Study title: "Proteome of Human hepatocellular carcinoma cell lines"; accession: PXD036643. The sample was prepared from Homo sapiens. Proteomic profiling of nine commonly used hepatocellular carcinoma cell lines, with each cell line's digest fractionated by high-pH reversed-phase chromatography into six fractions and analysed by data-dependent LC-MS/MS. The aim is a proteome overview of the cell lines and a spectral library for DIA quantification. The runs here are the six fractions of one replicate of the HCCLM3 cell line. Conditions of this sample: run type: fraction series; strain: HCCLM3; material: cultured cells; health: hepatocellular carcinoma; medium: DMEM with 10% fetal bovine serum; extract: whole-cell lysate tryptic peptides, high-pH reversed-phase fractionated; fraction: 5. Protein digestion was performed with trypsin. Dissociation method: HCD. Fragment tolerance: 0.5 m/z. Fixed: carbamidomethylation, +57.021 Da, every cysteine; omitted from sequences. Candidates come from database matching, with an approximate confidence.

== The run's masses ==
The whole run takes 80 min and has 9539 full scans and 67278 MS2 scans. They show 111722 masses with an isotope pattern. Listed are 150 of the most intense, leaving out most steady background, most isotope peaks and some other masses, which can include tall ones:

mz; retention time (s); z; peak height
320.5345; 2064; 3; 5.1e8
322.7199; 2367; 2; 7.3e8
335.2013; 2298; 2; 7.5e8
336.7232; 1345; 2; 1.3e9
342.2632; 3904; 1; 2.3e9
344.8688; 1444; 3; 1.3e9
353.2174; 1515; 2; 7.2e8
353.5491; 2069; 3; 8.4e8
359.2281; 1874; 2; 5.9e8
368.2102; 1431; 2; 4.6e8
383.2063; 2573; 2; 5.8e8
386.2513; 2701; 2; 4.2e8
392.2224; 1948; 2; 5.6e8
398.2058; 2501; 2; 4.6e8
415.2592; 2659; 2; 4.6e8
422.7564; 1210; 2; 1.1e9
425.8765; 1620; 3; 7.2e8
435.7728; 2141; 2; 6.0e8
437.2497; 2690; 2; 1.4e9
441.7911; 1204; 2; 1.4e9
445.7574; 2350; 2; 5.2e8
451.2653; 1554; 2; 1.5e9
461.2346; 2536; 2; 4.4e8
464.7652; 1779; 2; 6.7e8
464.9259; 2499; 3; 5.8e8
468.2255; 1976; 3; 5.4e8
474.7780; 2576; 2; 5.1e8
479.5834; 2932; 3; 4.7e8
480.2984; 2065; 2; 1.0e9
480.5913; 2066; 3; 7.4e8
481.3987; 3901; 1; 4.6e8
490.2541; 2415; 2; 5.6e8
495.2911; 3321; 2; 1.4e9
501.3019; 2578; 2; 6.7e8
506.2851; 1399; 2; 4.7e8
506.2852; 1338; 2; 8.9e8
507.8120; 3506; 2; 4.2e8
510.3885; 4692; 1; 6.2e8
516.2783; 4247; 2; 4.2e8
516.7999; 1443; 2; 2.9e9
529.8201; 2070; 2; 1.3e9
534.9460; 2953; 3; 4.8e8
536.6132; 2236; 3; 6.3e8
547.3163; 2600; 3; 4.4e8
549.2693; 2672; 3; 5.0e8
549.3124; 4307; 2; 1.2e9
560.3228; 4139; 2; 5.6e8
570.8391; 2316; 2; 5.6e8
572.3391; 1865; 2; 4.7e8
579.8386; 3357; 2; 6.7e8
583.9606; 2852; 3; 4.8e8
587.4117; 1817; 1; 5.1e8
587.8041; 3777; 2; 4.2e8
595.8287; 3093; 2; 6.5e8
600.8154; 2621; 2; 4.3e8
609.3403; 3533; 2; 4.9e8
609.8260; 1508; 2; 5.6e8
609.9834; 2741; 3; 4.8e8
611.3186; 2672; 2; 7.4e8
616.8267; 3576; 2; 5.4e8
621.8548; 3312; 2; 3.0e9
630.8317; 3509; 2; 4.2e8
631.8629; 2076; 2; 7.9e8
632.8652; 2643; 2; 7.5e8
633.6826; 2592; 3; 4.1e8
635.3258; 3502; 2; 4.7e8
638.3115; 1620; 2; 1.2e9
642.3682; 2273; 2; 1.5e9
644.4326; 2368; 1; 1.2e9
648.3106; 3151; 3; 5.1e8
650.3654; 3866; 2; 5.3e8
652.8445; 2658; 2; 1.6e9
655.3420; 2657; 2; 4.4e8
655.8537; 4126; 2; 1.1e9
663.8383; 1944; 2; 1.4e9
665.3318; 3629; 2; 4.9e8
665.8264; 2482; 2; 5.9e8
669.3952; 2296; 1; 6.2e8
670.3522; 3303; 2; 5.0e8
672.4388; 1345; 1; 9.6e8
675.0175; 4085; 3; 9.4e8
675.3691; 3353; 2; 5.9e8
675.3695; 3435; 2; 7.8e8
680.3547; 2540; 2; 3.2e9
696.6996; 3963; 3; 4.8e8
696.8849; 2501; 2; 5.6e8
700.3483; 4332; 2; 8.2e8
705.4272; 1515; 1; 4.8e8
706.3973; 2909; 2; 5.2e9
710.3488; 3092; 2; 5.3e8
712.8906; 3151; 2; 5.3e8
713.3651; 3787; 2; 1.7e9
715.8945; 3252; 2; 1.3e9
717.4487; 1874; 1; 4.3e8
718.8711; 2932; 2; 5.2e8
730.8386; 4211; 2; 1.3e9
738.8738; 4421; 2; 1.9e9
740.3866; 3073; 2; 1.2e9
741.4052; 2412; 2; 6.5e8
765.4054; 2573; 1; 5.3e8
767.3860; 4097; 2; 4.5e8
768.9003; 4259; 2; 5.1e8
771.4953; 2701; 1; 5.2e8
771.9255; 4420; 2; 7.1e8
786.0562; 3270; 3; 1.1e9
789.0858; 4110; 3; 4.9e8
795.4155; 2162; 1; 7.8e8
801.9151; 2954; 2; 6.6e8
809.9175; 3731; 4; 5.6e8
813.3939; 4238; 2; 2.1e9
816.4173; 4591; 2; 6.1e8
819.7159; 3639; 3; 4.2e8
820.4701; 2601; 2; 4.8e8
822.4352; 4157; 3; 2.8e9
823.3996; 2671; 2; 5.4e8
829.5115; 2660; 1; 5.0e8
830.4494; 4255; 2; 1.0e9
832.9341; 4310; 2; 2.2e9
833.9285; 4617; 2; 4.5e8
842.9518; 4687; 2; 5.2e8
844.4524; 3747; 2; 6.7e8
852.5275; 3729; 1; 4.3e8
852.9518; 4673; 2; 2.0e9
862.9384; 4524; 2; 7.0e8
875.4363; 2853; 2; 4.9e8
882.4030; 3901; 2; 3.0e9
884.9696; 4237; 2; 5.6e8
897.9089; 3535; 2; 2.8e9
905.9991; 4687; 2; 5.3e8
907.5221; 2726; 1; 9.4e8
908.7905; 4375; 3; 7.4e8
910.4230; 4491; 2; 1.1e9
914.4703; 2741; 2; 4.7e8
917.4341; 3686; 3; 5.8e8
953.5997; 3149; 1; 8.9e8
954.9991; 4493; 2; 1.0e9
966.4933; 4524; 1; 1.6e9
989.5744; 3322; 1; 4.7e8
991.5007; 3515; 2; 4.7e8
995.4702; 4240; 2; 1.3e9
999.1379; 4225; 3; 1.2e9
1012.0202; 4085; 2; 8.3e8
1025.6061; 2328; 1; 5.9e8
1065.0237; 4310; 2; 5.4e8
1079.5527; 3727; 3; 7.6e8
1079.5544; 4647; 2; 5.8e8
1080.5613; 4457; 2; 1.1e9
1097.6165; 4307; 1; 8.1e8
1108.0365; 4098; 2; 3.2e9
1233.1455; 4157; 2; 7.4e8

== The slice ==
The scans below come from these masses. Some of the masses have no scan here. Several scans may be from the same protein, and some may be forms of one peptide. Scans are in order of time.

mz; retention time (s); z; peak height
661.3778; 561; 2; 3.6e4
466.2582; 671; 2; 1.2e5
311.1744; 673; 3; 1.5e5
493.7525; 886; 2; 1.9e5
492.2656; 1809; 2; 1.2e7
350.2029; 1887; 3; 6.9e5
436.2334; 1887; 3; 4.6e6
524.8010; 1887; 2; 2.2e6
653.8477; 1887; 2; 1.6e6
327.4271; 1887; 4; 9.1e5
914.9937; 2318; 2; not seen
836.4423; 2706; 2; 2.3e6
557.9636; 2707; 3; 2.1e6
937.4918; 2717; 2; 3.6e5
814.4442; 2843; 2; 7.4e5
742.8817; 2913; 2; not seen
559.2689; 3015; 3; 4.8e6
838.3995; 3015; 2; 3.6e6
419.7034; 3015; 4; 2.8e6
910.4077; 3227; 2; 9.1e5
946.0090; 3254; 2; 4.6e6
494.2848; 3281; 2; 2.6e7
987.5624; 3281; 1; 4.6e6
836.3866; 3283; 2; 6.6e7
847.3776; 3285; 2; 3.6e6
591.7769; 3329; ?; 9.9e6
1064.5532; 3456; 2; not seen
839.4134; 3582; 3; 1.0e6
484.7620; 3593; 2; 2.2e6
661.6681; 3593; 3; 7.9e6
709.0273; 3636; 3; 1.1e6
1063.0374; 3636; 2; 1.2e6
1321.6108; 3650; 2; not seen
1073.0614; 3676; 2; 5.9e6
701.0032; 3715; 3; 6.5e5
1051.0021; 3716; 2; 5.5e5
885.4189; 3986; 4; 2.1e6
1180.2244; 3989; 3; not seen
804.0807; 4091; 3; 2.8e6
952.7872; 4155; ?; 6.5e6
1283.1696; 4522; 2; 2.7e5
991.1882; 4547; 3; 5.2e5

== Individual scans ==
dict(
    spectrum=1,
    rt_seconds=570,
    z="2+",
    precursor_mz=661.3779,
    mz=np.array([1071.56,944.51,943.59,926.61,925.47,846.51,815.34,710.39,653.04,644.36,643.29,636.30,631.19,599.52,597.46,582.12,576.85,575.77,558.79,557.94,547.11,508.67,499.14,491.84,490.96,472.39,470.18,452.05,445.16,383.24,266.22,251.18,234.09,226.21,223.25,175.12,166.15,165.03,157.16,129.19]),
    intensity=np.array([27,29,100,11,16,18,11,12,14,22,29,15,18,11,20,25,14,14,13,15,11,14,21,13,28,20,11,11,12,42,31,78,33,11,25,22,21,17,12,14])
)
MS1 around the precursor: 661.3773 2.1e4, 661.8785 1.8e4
Matched peaks: 223.25 a2, 234.09 y2, 251.18 b2, 472.39 y8++, 499.14 y4, 636.30 y5, 846.51 y7, 925.47 y8-H2O, 926.61 y8-H2O isotope, 943.59 y8, 944.51 y8 isotope, 1071.56 y9
Peptide: LHKPPLHHQSK, secure

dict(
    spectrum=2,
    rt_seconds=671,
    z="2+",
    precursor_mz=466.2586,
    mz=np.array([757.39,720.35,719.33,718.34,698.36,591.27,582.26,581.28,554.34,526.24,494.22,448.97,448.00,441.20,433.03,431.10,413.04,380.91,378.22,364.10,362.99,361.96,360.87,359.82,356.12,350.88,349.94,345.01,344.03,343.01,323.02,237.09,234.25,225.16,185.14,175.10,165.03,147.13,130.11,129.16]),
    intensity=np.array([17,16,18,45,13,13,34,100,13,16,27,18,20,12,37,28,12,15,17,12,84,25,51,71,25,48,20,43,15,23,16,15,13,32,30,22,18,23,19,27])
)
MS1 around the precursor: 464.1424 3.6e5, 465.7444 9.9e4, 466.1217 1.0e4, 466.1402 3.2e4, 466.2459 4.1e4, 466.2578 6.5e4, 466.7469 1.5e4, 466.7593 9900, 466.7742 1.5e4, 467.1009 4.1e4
Matched peaks: 129.16 a1 or y1-H2O, 147.13 y1, 234.25 y2, 378.22 y4, 413.04 a3, 441.20 b3, 554.34 b4, 698.36 b6, 757.39 y7-H2O or a7
Peptide: RHFLSGSK, probable

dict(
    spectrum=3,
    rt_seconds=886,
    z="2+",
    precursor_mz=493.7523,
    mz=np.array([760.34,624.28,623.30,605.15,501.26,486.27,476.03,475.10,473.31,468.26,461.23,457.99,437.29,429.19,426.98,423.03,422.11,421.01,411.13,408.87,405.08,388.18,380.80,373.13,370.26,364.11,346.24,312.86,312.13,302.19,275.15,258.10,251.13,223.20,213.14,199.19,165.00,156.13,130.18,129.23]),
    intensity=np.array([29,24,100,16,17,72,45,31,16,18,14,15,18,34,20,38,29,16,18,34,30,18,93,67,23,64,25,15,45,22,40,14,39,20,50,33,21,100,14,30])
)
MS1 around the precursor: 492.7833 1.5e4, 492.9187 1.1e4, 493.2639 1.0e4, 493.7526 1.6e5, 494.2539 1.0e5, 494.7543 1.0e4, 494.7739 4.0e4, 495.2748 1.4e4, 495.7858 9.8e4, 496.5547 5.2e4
Matched peaks: 156.13 y1, 199.19 a2, 213.14 y2, 251.13 b4++, 312.13 y5++, 346.24 b3-H2O, 364.11 b3, 373.13 y3, 380.80 y6++, 437.29 y7++, 468.26 y4-H2O, 473.31 a4, 486.27 y4, 501.26 b4, 623.30 y5, 624.28 y5 isotope, 760.34 y6
Peptide: LLHHLCGH, secure

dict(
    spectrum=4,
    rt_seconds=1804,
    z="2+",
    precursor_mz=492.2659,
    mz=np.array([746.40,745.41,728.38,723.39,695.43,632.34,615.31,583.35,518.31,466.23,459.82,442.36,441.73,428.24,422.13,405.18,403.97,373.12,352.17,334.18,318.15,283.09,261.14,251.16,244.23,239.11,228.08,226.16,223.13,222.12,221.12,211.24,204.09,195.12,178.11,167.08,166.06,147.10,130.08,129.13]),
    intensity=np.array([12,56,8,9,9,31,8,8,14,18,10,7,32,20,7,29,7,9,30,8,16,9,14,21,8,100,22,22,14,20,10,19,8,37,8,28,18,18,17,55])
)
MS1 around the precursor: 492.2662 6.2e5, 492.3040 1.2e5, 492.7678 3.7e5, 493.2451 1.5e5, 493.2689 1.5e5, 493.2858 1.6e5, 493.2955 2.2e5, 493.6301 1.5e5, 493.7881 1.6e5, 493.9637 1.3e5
Matched peaks: 129.13 y1-H2O, 147.10 y1, 211.24 a2, 221.12 b2-H2O, 239.11 b2, 261.14 y2, 318.15 y3, 334.18 b3-H2O, 352.17 b3, 373.12 y7++, 405.18 y4, 441.73 y8++, 466.23 b4, 518.31 y5, 615.31 y6-NH3, 632.34 y6, 723.39 b7, 728.38 y7-NH3, 745.41 y7, 746.40 y7 isotope
Peptide: THLNLSGNK, secure

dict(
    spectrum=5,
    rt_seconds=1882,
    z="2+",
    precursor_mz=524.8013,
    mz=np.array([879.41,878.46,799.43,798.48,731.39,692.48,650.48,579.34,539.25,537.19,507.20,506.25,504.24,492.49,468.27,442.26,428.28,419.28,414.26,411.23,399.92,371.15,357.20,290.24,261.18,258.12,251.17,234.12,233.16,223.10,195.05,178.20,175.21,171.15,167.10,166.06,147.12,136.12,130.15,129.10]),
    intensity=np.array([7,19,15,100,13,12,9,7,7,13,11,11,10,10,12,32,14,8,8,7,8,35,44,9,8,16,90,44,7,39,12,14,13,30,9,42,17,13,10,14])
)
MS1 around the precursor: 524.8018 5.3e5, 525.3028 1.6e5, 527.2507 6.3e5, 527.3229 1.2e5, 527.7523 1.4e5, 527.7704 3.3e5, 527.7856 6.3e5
Matched peaks: 129.10 y1-H2O, 147.12 y1, 223.10 a2, 233.16 b2-H2O, 251.17 b2, 357.20 y3, 399.92 y7++, 411.23 y4-NH3, 428.28 y4, 468.27 y8++, 692.48 b6, 798.48 y7, 799.43 y7 isotope
Peptide: LHPCLAPIK, secure

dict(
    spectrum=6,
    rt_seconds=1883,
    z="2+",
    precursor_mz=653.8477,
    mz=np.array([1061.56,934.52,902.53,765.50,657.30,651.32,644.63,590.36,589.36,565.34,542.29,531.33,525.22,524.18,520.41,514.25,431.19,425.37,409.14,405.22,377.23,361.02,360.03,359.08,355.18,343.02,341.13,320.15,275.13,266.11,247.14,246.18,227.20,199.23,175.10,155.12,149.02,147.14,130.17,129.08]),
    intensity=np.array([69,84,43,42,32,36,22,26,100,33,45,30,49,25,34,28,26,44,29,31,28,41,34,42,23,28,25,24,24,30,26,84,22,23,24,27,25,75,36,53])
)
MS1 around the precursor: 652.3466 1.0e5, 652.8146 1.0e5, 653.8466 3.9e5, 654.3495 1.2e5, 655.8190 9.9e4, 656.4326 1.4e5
Matched peaks: 129.08 y1-H2O, 147.14 y1, 155.12 b2, 246.18 y2, 377.23 a4, 405.22 b4, 514.25 a5, 520.41 y9++, 524.18 b5-H2O, 531.33 b10++, 542.29 b5, 565.34 y5, 644.63 prec-H2O++, 765.50 y7, 902.53 y8, 1061.56 b10
Peptide: PGIHHSLFGDVK, secure

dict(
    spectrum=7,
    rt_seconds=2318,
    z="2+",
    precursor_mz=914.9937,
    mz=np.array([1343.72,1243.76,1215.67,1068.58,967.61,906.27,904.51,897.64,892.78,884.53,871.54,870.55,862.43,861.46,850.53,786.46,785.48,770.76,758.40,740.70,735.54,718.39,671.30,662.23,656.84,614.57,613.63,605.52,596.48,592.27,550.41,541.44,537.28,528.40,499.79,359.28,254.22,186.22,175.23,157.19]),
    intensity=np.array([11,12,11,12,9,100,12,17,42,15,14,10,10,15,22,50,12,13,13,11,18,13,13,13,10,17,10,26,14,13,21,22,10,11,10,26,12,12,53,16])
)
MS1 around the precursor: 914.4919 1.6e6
Matched peaks: 157.19 y1-H2O, 175.23 y1, 254.22 b2-NH3, 359.28 y3, 499.79 b8++, 550.41 b9++, 596.48 b5-NH3, 614.57 b10++, 735.54 b12++, 861.46 b7, 862.43 b7 isotope, 967.61 y8, 1068.58 y9, 1215.67 y10, 1343.72 y11
Peptide: RNTIQFTHTQIEAIR at M+1, secure

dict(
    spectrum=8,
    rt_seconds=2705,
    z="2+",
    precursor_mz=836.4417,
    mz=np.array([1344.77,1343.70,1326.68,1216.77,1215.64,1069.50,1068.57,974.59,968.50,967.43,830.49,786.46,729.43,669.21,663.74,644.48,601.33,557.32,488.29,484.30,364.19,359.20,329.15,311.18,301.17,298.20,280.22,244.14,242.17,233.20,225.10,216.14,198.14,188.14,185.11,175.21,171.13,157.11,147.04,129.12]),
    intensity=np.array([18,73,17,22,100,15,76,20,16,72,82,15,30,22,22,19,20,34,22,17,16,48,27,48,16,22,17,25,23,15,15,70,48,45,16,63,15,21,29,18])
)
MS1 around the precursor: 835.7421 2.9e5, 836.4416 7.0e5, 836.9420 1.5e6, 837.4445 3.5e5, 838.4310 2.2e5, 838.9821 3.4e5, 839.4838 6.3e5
Matched peaks: 157.11 y1-H2O, 175.21 y1, 188.14 a2, 198.14 b2-H2O, 216.14 b2, 301.17 a3, 311.18 b3-H2O, 329.15 b3, 359.20 y3, 484.30 y8++, 488.29 y4, 601.33 y5, 729.43 y6, 830.49 y7, 967.43 y8, 968.50 y8 isotope, 1068.57 y9, 1069.50 y9 isotope, 1215.64 y10, 1216.77 y10 isotope, 1326.68 y11-NH3, 1343.70 y11, 1344.77 y11 isotope
Peptide: NTIQFTHTQIEAIR, secure

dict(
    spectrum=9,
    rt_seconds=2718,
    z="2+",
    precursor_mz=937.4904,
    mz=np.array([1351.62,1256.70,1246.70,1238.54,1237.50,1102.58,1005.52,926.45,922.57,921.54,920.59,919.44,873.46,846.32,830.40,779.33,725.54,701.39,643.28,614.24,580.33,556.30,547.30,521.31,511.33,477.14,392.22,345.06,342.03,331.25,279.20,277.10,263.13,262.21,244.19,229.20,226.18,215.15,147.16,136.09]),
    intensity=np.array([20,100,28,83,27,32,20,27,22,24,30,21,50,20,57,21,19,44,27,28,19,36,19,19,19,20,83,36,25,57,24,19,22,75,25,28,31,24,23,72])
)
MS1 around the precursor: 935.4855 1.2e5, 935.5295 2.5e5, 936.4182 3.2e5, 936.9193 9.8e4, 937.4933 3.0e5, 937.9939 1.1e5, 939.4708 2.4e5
Matched peaks: 136.09 imm Y, 147.16 y1, 229.20 b2, 331.25 y3, 392.22 b3, 556.30 y5, 580.33 y12++, 643.28 y6, 926.45 b9, 1005.52 y10, 1102.58 y11, 1256.70 y13
Peptide: IDYLLPGPGPAHSPQPSK, secure

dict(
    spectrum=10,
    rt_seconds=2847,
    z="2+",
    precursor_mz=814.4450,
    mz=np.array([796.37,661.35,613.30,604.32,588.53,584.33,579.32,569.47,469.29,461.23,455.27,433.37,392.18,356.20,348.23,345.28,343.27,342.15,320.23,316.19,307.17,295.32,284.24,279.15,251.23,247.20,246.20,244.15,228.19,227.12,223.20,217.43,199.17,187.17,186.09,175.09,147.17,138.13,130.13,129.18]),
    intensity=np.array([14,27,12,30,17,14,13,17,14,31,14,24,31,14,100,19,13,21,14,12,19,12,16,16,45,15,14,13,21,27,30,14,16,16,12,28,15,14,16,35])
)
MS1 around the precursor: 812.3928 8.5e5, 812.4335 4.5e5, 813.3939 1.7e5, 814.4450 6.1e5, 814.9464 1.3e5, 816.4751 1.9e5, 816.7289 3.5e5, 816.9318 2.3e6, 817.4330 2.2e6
Matched peaks: 129.18 y1-H2O, 147.17 y1, 307.17 y2, 604.32 y5, 661.35 y6
Peptide: KLGLQLNSLGPEACK, probable

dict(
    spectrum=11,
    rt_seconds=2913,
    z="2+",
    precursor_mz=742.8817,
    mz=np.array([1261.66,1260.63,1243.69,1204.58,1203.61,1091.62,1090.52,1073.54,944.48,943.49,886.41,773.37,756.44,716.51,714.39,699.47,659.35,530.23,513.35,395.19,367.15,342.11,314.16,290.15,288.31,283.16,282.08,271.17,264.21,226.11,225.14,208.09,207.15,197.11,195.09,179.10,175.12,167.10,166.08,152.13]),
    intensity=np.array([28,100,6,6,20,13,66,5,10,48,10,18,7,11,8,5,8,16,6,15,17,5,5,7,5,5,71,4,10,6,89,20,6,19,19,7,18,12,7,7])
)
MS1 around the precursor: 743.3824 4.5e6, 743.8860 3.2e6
Matched peaks: 175.12 y1, 197.11 a2, 207.15 b2-H2O, 208.09 b2-NH3, 225.14 b2, 264.21 b3-H2O, 271.17 y2-NH3, 282.08 b3, 288.31 y2, 367.15 a4, 395.19 b4, 513.35 y4-NH3, 530.23 y4, 659.35 y5, 699.47 y12++, 756.44 y6-NH3, 773.37 y6, 886.41 y7, 943.49 y8, 944.48 y8 isotope, 1073.54 y9-NH3, 1090.52 y9, 1091.62 y9 isotope, 1203.61 y10, 1204.58 y10 isotope, 1243.69 y11-NH3, 1260.63 y11, 1261.66 y11 isotope
Peptide: SHGLFGLNENQLR, secure

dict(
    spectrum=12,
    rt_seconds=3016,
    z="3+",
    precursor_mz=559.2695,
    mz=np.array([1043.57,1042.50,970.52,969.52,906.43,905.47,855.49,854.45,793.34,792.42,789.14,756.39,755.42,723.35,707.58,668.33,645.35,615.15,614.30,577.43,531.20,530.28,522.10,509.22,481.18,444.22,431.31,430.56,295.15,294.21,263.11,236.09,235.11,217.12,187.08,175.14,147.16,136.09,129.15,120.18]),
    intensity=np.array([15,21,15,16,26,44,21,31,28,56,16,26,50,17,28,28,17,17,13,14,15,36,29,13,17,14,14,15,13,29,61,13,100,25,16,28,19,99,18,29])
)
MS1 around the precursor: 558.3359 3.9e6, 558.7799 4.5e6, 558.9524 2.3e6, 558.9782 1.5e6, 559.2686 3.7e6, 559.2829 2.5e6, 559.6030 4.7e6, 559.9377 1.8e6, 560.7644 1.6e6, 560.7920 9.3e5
Matched peaks: 120.18 imm F, 136.09 imm Y, 175.14 y1, 235.11 a2, 263.11 b2, 294.21 y2-H2O, 444.22 y7-H2O++, 522.10 y8++, 530.28 y4, 531.20 y4 isotope, 614.30 y10++, 645.35 y5, 707.58 y12++, 789.14 y13++, 792.42 y6, 793.34 y6 isotope, 905.47 y7, 906.43 y7 isotope, 1042.50 y8, 1043.57 y8 isotope
Peptide: VYAN(deam)GQHLFDFAHR, secure

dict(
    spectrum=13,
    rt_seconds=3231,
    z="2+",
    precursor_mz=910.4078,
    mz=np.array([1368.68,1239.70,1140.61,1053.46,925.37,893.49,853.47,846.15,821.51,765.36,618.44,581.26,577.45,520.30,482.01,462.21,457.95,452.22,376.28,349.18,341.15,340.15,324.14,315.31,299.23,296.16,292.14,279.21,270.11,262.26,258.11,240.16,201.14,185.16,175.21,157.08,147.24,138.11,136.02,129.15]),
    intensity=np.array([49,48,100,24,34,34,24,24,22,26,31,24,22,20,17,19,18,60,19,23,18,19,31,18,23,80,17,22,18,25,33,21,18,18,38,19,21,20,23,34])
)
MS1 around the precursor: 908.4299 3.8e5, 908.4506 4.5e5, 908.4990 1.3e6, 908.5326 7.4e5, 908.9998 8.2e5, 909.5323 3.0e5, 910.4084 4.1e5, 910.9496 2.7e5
Matched peaks: 136.02 imm Y, 157.08 y1-H2O, 175.21 y1, 262.26 y2, 296.16 a2, 324.14 b2, 349.18 y3, 452.22 b3, 462.21 y4, 581.26 b4, 618.44 y6, 765.36 y7, 821.51 y14-H2O++, 925.37 y8, 1053.46 y9, 1140.61 y10, 1239.70 y11, 1368.68 y12
Peptide: CYQEVSQCFGVLSSR, secure

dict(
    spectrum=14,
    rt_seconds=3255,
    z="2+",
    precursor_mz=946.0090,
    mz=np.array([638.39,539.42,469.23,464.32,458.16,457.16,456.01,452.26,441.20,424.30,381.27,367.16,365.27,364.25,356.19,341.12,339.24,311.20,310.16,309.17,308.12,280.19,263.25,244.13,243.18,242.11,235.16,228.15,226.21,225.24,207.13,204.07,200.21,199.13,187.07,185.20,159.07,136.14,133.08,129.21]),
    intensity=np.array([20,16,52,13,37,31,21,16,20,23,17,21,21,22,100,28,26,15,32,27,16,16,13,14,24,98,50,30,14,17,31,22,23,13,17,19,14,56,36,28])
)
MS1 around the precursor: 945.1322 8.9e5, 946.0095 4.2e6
Matched peaks: 133.08 y1, 136.14 imm Y, 187.07 y2-NH3, 204.07 y2, 242.11 b2, 339.24 b3-NH3, 356.19 b3, 367.16 y3, 441.20 a4, 452.26 b4-NH3, 469.23 b4
Peptide: IQNILSEKPTVTTVYAN, probable

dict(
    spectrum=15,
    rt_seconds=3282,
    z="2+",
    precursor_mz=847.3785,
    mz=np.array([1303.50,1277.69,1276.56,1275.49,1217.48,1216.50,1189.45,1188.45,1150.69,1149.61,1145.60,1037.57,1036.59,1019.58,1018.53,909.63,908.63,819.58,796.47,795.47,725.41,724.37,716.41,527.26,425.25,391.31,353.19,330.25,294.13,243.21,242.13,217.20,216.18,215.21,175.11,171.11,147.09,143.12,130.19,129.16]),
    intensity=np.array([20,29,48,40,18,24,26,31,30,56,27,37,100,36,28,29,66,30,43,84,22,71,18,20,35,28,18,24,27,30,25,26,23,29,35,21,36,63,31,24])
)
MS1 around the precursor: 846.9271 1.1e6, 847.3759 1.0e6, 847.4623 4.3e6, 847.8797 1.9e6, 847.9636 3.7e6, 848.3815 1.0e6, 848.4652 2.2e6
Matched peaks: 129.16 y1-H2O, 143.12 a2, 147.09 y1, 171.11 b2, 294.13 y2, 391.31 y3, 716.41 y6, 1145.60 y10, 1216.50 b11, 1217.48 b11 isotope, 1276.56 y11, 1277.69 y11 isotope, 1303.50 b12
Peptide: GISCMNTTLSESPFK with a sodium ion in place of a proton (+21.982 Da) (unlocalised), probable

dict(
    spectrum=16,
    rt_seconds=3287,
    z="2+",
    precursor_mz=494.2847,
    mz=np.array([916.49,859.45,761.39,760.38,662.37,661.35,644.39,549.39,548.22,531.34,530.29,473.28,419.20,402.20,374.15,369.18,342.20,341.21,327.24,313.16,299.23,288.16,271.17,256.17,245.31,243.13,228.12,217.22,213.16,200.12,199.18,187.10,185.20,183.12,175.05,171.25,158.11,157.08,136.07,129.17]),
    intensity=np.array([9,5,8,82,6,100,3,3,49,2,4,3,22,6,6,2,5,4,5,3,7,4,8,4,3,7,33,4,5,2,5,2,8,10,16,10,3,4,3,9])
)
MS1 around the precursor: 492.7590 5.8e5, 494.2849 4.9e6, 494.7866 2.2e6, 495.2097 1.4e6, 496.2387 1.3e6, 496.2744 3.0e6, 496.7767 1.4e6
Matched peaks: 129.17 b2, 157.08 y1-H2O, 175.05 y1, 228.12 b3, 271.17 y2-NH3, 288.16 y2, 299.23 a4, 327.24 b4, 402.20 y3-NH3, 419.20 y3, 530.29 y4-H2O, 548.22 y4, 549.39 y4 isotope, 644.39 y5-NH3, 661.35 y5, 662.37 y5 isotope, 760.38 y6, 761.39 y6 isotope, 859.45 y7, 916.49 y8
Peptide: AGVVLEMIR, secure

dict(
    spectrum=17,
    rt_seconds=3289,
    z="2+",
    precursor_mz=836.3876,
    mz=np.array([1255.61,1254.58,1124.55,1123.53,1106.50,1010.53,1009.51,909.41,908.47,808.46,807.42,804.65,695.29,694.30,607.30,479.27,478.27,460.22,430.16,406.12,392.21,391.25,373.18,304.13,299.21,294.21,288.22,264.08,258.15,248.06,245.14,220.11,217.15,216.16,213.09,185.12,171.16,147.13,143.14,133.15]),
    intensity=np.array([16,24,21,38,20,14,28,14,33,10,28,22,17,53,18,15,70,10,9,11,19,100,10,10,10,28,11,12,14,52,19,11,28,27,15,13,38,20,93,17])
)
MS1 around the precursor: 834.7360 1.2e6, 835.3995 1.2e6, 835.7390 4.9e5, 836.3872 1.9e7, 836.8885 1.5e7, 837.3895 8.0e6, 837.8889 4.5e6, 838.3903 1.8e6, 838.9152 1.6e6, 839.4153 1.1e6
Against scan 15, the neutral mass is about 21.98 Da lighter. The peaks in common include that scan's b2, y1, y2 and y3. Moved by the same mass: scan 15's y6 to 694.30, y10 to 1123.53, y11 to 1254.58.
Matched peaks: 143.14 a2, 147.13 y1, 171.16 b2, 258.15 b3, 294.21 y2, 373.18 y3-H2O, 391.25 y3, 392.21 y3 isotope, 460.22 y4-H2O, 478.27 y4, 479.27 y4 isotope, 607.30 y5, 694.30 y6, 695.29 y6 isotope, 807.42 y7, 808.46 y7 isotope, 908.47 y8, 909.41 y8 isotope, 1009.51 y9, 1010.53 y9 isotope, 1106.50 y10-NH3, 1123.53 y10, 1124.55 y10 isotope, 1254.58 y11, 1255.61 y11 isotope
Peptide: GISCMNTTLSESPFK, secure

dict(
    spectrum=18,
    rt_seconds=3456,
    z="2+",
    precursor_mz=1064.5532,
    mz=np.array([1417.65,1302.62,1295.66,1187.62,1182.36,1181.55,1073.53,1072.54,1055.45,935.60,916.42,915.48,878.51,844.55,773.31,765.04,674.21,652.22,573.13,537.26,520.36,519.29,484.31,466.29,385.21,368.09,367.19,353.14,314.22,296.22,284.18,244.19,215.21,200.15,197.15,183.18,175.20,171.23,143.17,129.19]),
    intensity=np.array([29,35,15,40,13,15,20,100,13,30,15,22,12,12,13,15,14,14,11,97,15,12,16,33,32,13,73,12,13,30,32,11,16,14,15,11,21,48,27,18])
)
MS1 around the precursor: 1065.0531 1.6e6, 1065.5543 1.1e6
Matched peaks: 143.17 a2, 171.23 b2, 175.20 y1, 244.19 y2-H2O, 284.18 b3, 367.19 b4-H2O, 368.09 b4-H2O isotope, 385.21 b4, 466.29 b5-H2O, 484.31 b5, 519.29 y4-H2O, 537.26 y4, 652.22 y5, 773.31 y13++, 878.51 y7, 935.60 y8, 1072.54 y9, 1073.53 y9 isotope, 1187.62 y10, 1302.62 y11, 1417.65 y12
Peptide: AVLTVVKDDDHGILDQFSR, secure

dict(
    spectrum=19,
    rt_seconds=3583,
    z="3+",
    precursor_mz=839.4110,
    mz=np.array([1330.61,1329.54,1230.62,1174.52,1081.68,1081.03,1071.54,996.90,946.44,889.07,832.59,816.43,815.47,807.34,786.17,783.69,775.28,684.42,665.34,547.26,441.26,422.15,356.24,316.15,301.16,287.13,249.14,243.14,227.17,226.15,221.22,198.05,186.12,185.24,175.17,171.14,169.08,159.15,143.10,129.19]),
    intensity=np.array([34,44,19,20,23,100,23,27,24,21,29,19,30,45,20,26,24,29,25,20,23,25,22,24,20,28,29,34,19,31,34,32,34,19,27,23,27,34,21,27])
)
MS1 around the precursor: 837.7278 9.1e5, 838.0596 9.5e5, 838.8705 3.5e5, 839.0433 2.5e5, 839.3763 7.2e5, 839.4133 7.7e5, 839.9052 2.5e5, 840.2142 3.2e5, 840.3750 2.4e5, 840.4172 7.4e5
Matched peaks: 159.15 imm W, 175.17 y1, 226.15 b2-NH3, 243.14 b2, 356.24 b3, 665.34 y17+++, 783.69 y13++, 832.59 y14++, 889.07 y15++, 996.90 y17++, 1081.03 y19++
Peptide: QNIPASELPVAVTSRPDCYWGR, probable

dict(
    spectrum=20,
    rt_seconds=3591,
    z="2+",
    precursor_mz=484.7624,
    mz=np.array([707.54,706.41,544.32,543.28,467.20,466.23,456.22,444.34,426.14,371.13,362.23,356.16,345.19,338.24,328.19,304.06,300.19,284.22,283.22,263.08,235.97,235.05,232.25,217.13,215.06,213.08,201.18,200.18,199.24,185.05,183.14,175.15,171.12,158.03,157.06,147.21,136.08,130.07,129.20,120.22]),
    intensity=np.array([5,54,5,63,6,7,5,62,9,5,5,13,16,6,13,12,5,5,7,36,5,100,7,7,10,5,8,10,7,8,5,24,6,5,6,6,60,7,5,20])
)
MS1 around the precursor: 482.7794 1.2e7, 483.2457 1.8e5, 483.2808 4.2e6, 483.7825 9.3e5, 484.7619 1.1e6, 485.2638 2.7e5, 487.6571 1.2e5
Matched peaks: 157.06 y1-H2O, 175.15 y1, 235.05 a2, 263.08 b2, 426.14 b3, 456.22 y4, 543.28 y5, 544.32 y5 isotope, 706.41 y6, 707.54 y6 isotope
Peptide: YVYSAPLR, secure

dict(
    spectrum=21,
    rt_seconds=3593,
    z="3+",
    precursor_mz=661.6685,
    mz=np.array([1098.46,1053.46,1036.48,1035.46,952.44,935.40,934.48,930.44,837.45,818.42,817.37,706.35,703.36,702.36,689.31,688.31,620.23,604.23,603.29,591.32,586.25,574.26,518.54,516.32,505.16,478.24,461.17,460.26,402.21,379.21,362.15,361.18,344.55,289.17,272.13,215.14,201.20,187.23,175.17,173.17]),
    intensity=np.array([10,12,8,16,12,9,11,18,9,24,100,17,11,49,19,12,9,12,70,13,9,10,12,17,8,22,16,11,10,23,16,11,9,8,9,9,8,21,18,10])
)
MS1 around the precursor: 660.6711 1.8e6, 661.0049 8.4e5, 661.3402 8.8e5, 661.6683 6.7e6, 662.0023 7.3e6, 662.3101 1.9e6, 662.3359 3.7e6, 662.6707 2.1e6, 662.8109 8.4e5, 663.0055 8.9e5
Matched peaks: 175.17 y1, 272.13 y2-NH3, 289.17 y2, 361.18 b3-H2O, 362.15 b3-NH3, 379.21 b3, 402.21 y3, 460.26 b4-H2O, 478.24 b4, 516.32 y4 or y9++, 574.26 b5-NH3 or y10++, 586.25 y5-NH3, 591.32 b5, 603.29 y5, 604.23 y5 isotope, 689.31 b6-NH3, 702.36 y6, 703.36 y6 isotope, 706.35 b6, 817.37 y7, 818.42 y7 isotope, 837.45 b7, 930.44 y8, 952.44 b8, 1035.46 b9-H2O, 1036.48 b9-H2O isotope, 1053.46 b9
Peptide: QIHVIDMDTIDVSNLNR, secure

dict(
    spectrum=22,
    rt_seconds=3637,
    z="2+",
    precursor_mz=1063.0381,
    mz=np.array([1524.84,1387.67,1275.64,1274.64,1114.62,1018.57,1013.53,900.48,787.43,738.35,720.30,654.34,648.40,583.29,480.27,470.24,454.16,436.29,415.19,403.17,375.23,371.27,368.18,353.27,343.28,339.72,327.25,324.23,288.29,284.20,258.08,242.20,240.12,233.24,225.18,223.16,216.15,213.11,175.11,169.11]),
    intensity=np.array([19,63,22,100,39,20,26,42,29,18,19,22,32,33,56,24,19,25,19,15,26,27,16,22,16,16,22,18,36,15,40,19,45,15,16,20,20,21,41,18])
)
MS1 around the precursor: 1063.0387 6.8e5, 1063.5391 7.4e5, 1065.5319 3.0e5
Matched peaks: 175.11 y1, 240.12 b2-H2O, 258.08 b2, 288.29 y2, 343.28 a3, 353.27 b3-H2O, 371.27 b3, 454.16 b4-H2O, 583.29 b5-H2O, 720.30 b6-H2O, 738.35 b6, 787.43 y6, 900.48 y7, 1013.53 y8, 1114.62 y9, 1274.64 y10, 1275.64 y10 isotope, 1387.67 y11, 1524.84 y12
Peptide: EQLTEHLCTIIQQNELR, secure

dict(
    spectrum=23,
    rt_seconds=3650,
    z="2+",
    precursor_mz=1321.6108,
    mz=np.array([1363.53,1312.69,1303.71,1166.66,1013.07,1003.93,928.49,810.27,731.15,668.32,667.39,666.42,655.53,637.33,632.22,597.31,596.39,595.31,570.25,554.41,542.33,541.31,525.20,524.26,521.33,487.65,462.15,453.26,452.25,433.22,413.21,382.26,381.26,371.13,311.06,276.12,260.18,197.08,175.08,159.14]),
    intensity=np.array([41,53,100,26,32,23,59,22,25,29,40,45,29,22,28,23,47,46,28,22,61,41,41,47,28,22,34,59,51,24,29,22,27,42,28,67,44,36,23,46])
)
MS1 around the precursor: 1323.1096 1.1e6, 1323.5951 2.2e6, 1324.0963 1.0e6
Matched peaks: 159.14 imm W, 260.18 y2, 276.12 b2, 462.15 b3, 521.33 a4, 632.22 b5-H2O, 810.27 b6, 928.49 y8, 1003.93 b17-H2O++, 1013.07 b17++, 1166.66 y10, 1312.69 prec-H2O++, 1363.53 b11
Peptide: DCWSTCTLSHDIHTPVNMQVLK, probable

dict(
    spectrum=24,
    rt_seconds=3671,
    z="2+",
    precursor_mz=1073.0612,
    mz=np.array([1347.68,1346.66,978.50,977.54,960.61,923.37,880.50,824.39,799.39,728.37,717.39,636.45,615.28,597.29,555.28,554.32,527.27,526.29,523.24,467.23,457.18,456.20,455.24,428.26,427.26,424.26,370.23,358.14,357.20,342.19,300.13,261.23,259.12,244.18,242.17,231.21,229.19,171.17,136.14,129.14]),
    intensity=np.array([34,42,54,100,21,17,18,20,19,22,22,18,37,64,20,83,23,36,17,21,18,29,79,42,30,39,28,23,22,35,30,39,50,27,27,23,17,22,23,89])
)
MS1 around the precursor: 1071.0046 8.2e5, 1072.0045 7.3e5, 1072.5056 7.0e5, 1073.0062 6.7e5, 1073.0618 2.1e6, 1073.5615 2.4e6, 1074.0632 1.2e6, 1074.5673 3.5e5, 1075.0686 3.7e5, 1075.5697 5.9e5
Matched peaks: -
Peptide: no reliable match

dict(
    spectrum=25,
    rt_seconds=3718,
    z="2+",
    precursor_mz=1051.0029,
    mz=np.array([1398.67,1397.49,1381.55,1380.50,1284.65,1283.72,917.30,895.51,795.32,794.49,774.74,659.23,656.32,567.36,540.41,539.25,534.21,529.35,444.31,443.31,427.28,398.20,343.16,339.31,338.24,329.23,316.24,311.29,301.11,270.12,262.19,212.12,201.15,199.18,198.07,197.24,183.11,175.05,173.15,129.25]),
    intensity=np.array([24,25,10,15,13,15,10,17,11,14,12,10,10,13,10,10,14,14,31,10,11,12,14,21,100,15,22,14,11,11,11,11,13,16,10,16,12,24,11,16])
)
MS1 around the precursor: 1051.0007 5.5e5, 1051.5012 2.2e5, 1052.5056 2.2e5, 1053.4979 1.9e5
Matched peaks: 175.05 y1, 199.18 b2-NH3, 301.11 a3, 311.29 b3-H2O, 329.23 b3, 338.24 y2, 427.28 b4-NH3, 444.31 b4, 529.35 a5, 539.25 b5-H2O, 567.36 y4, 794.49 y6, 895.51 y7, 1283.72 y10, 1284.65 y10 isotope, 1397.49 y11, 1398.67 y11 isotope
Peptide: KSLDLFNCEVTNLNDYR, secure

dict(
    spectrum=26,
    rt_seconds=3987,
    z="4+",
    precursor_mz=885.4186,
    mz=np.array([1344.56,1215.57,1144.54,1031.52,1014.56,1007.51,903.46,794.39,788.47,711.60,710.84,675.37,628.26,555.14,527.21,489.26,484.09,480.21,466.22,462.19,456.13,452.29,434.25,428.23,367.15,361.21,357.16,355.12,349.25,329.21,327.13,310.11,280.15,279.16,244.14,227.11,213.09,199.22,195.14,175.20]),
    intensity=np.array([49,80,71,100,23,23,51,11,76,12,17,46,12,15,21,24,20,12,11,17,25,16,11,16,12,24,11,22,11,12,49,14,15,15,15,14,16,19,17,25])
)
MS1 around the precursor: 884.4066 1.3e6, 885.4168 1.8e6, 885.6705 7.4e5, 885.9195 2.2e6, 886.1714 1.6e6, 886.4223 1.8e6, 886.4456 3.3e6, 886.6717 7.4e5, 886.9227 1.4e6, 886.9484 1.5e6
Matched peaks: 175.20 y1, 195.14 b2, 367.15 a4, 675.37 b12++, 710.84 b13++, 794.39 y6
Peptide: GHVTWSFHGPENAIPIPDLSEGNSSDINYQTR, uncertain

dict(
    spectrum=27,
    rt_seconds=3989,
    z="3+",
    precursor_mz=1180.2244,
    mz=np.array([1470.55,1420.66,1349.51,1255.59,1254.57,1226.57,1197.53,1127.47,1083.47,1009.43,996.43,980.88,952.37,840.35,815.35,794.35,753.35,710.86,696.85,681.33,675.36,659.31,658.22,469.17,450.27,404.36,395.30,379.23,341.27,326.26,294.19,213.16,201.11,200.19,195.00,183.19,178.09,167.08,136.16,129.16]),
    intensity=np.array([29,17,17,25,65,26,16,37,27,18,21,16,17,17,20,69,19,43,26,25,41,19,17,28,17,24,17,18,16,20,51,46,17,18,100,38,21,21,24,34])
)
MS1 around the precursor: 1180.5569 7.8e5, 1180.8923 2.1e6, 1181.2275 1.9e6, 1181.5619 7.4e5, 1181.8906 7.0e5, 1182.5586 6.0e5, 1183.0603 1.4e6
Matched peaks: 136.16 imm Y, 167.08 a2, 195.00 b2, 294.19 b3, 341.27 y5++, 395.30 b4, 404.36 y3, 675.36 b12++, 681.33 y5, 710.86 b13++, 794.35 y6, 815.35 b7, 952.37 b8, 996.43 y8, 1009.43 b9, 1083.47 y9, 1197.53 y10, 1254.57 y11, 1255.59 y11 isotope, 1349.51 b12, 1420.66 b13 or b27-H2O++, 1470.55 y13
Peptide: GHVTWSFHGPENAIPIPDLSEGNSSDINYQTR, secure

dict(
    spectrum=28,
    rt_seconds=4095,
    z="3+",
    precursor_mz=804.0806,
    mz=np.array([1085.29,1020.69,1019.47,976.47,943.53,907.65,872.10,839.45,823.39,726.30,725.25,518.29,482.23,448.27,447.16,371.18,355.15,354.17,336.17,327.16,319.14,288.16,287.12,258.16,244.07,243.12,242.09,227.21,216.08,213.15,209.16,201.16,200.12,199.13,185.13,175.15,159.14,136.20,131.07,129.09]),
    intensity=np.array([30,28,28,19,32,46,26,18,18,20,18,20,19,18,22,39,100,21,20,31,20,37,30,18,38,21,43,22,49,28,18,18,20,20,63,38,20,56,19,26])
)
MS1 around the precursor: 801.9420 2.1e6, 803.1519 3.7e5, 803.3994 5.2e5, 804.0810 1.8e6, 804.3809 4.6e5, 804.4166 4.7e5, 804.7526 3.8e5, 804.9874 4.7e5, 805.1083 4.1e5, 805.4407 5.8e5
Matched peaks: 159.14 imm W, 175.15 y1, 242.09 b2, 287.12 y4++, 354.17 b3-NH3, 371.18 b3, 872.10 y14++, 907.65 y15++, 976.47 b9-NH3, 1020.69 y17++, 1085.29 y18++
Peptide: LQELLAHTSSWEEELAELRR, probable

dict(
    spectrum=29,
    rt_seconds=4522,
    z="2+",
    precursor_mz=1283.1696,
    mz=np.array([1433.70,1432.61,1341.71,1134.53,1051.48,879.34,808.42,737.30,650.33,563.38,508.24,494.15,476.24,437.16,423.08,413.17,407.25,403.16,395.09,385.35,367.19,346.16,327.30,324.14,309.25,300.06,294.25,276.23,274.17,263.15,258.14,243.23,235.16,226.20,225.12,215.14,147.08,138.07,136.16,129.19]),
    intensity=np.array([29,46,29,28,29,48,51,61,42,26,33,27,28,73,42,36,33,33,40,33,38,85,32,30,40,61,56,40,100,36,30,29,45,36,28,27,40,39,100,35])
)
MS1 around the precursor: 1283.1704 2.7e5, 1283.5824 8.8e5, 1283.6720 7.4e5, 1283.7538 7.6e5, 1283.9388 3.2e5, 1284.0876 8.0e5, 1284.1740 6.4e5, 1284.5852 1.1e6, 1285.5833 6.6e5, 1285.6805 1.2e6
Matched peaks: 147.08 y1, 215.14 a2, 225.12 b2-H2O, 243.23 b2, 294.25 y2, 300.06 b3, 395.09 b4-H2O, 407.25 y3, 413.17 b4, 494.15 b5-H2O, 1341.71 y12, 1432.61 b14, 1433.70 b14 isotope
Peptide: ELGLVDGQELAVADVTTPQTVLFK with a sodium ion in place of a proton (+21.982 Da) (unlocalised), uncertain

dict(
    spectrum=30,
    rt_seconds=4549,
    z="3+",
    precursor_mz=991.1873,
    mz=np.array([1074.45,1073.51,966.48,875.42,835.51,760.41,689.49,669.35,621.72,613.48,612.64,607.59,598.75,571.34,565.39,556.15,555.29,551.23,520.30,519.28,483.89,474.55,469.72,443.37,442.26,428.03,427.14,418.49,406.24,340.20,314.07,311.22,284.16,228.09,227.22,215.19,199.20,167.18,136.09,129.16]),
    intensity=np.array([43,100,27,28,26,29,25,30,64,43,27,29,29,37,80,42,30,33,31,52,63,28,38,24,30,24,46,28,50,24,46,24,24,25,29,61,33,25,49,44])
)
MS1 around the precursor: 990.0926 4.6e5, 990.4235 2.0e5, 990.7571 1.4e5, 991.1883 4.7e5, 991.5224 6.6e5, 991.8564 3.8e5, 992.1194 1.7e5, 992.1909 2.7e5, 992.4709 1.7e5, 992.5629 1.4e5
Matched peaks: 129.16 y1-H2O, 136.09 imm Y, 215.19 a2, 340.20 b3-H2O, 406.24 y4, 427.14 b7++, 483.89 b8++, 519.28 y5, 565.39 b9++, 621.72 b10++, 689.49 y7, 760.41 y8, 875.42 y9, 966.48 b8, 1073.51 y11, 1074.45 y11 isotope
Peptide: EIDKN(deam)DHLYILLSTLEPTDAGILGTTK, probable

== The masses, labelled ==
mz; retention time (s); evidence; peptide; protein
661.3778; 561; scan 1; LHKPPLHHQSK; CPSF1
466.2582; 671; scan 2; RHFLSGSK; POLG2
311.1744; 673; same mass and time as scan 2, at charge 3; RHFLSGSK; POLG2
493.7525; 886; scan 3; LLHHLCGH; FANCD2
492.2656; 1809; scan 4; THLNLSGNK; ANP32A (or a close relative)
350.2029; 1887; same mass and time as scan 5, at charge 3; LHPCLAPIK; POLG2
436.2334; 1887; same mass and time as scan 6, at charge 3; PGIHHSLFGDVK; MAGED2
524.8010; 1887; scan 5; LHPCLAPIK; POLG2
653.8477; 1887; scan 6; PGIHHSLFGDVK; MAGED2
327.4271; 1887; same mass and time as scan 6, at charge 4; PGIHHSLFGDVK; MAGED2
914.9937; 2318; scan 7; RNTIQFTHTQIEAIR at M+1; AQR
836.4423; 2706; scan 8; NTIQFTHTQIEAIR; AQR
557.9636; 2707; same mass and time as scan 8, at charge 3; NTIQFTHTQIEAIR; AQR
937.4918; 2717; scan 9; IDYLLPGPGPAHSPQPSK; DLG5
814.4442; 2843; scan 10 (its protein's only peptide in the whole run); KLGLQLNSLGPEACK; NLRX1 (rests on one peptide)
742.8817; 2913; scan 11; SHGLFGLNENQLR; ZC3HAV1L
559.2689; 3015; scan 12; VYAN(deam)GQHLFDFAHR; LGALS4
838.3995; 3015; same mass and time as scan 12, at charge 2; VYAN(deam)GQHLFDFAHR; LGALS4
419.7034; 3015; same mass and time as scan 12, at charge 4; VYAN(deam)GQHLFDFAHR; LGALS4
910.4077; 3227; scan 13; CYQEVSQCFGVLSSR; DDB1
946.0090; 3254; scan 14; IQNILSEKPTVTTVYAN; PON2
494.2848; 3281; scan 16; AGVVLEMIR; RUVBL2
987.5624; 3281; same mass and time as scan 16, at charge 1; AGVVLEMIR; RUVBL2
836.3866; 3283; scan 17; GISCMNTTLSESPFK; PPA1
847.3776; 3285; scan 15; GISCMNTTLSESPFK with a sodium ion in place of a proton (+21.982 Da) (unlocalised); PPA1
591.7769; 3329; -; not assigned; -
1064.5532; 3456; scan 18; AVLTVVKDDDHGILDQFSR; PALM2AKAP2
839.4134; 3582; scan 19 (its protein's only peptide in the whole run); QNIPASELPVAVTSRPDCYWGR; CHFR (rests on one peptide)
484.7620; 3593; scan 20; YVYSAPLR; NAV2
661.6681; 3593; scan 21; QIHVIDMDTIDVSNLNR; UBA3
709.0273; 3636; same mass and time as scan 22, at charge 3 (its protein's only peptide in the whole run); EQLTEHLCTIIQQNELR; GORAB (rests on one peptide)
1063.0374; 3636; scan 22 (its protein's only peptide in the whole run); EQLTEHLCTIIQQNELR; GORAB (rests on one peptide)
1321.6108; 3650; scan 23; DCWSTCTLSHDIHTPVNMQVLK; ZC3HAV1L
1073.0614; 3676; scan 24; not assigned; -
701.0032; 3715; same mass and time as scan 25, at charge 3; KSLDLFNCEVTNLNDYR; ANP32A (or a close relative)
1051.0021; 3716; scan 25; KSLDLFNCEVTNLNDYR; ANP32A (or a close relative)
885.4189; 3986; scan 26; GHVTWSFHGPENAIPIPDLSEGNSSDINYQTR (uncertain); PTPN12, if the peptide is right
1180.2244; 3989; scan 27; GHVTWSFHGPENAIPIPDLSEGNSSDINYQTR; PTPN12
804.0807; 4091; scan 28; LQELLAHTSSWEEELAELRR; FYCO1
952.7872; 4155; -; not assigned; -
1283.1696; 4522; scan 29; ELGLVDGQELAVADVTTPQTVLFK with a sodium ion in place of a proton (+21.982 Da) (unlocalised) (only a guess); UBA3, if the peptide is right
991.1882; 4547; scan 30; EIDKN(deam)DHLYILLSTLEPTDAGILGTTK; MAGED2

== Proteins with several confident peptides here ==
- Scans 2 and 5: 2 peptides of DNA polymerase subunit gamma-2 (POLG2, Q9UHN1). These scans cover residues 76-83 and 374-382 of its 485 residues.
- Scans 4 and 25: 2 peptides of Acidic leucine-rich nuclear phosphoprotein 32 family member A (ANP32A, P39687). These scans cover residues 91-99 and 116-132 of its 249 residues. Each could also come from a close relative.
- Scans 6 and 30: 2 peptides of Melanoma-associated antigen D2 (MAGED2, Q9UNF1). These scans cover residues 338-364 and 402-413 of its 606 residues.
- Scans 7 and 8: 2 peptides of RNA helicase aquarius (AQR, O60306). These scans cover residues 797-811 of its 1485 residues.
- Scans 11 and 23: 2 peptides of Zinc finger CCCH-type antiviral protein 1-like (ZC3HAV1L, Q96H79). These scans cover residues 120-154 of its 300 residues.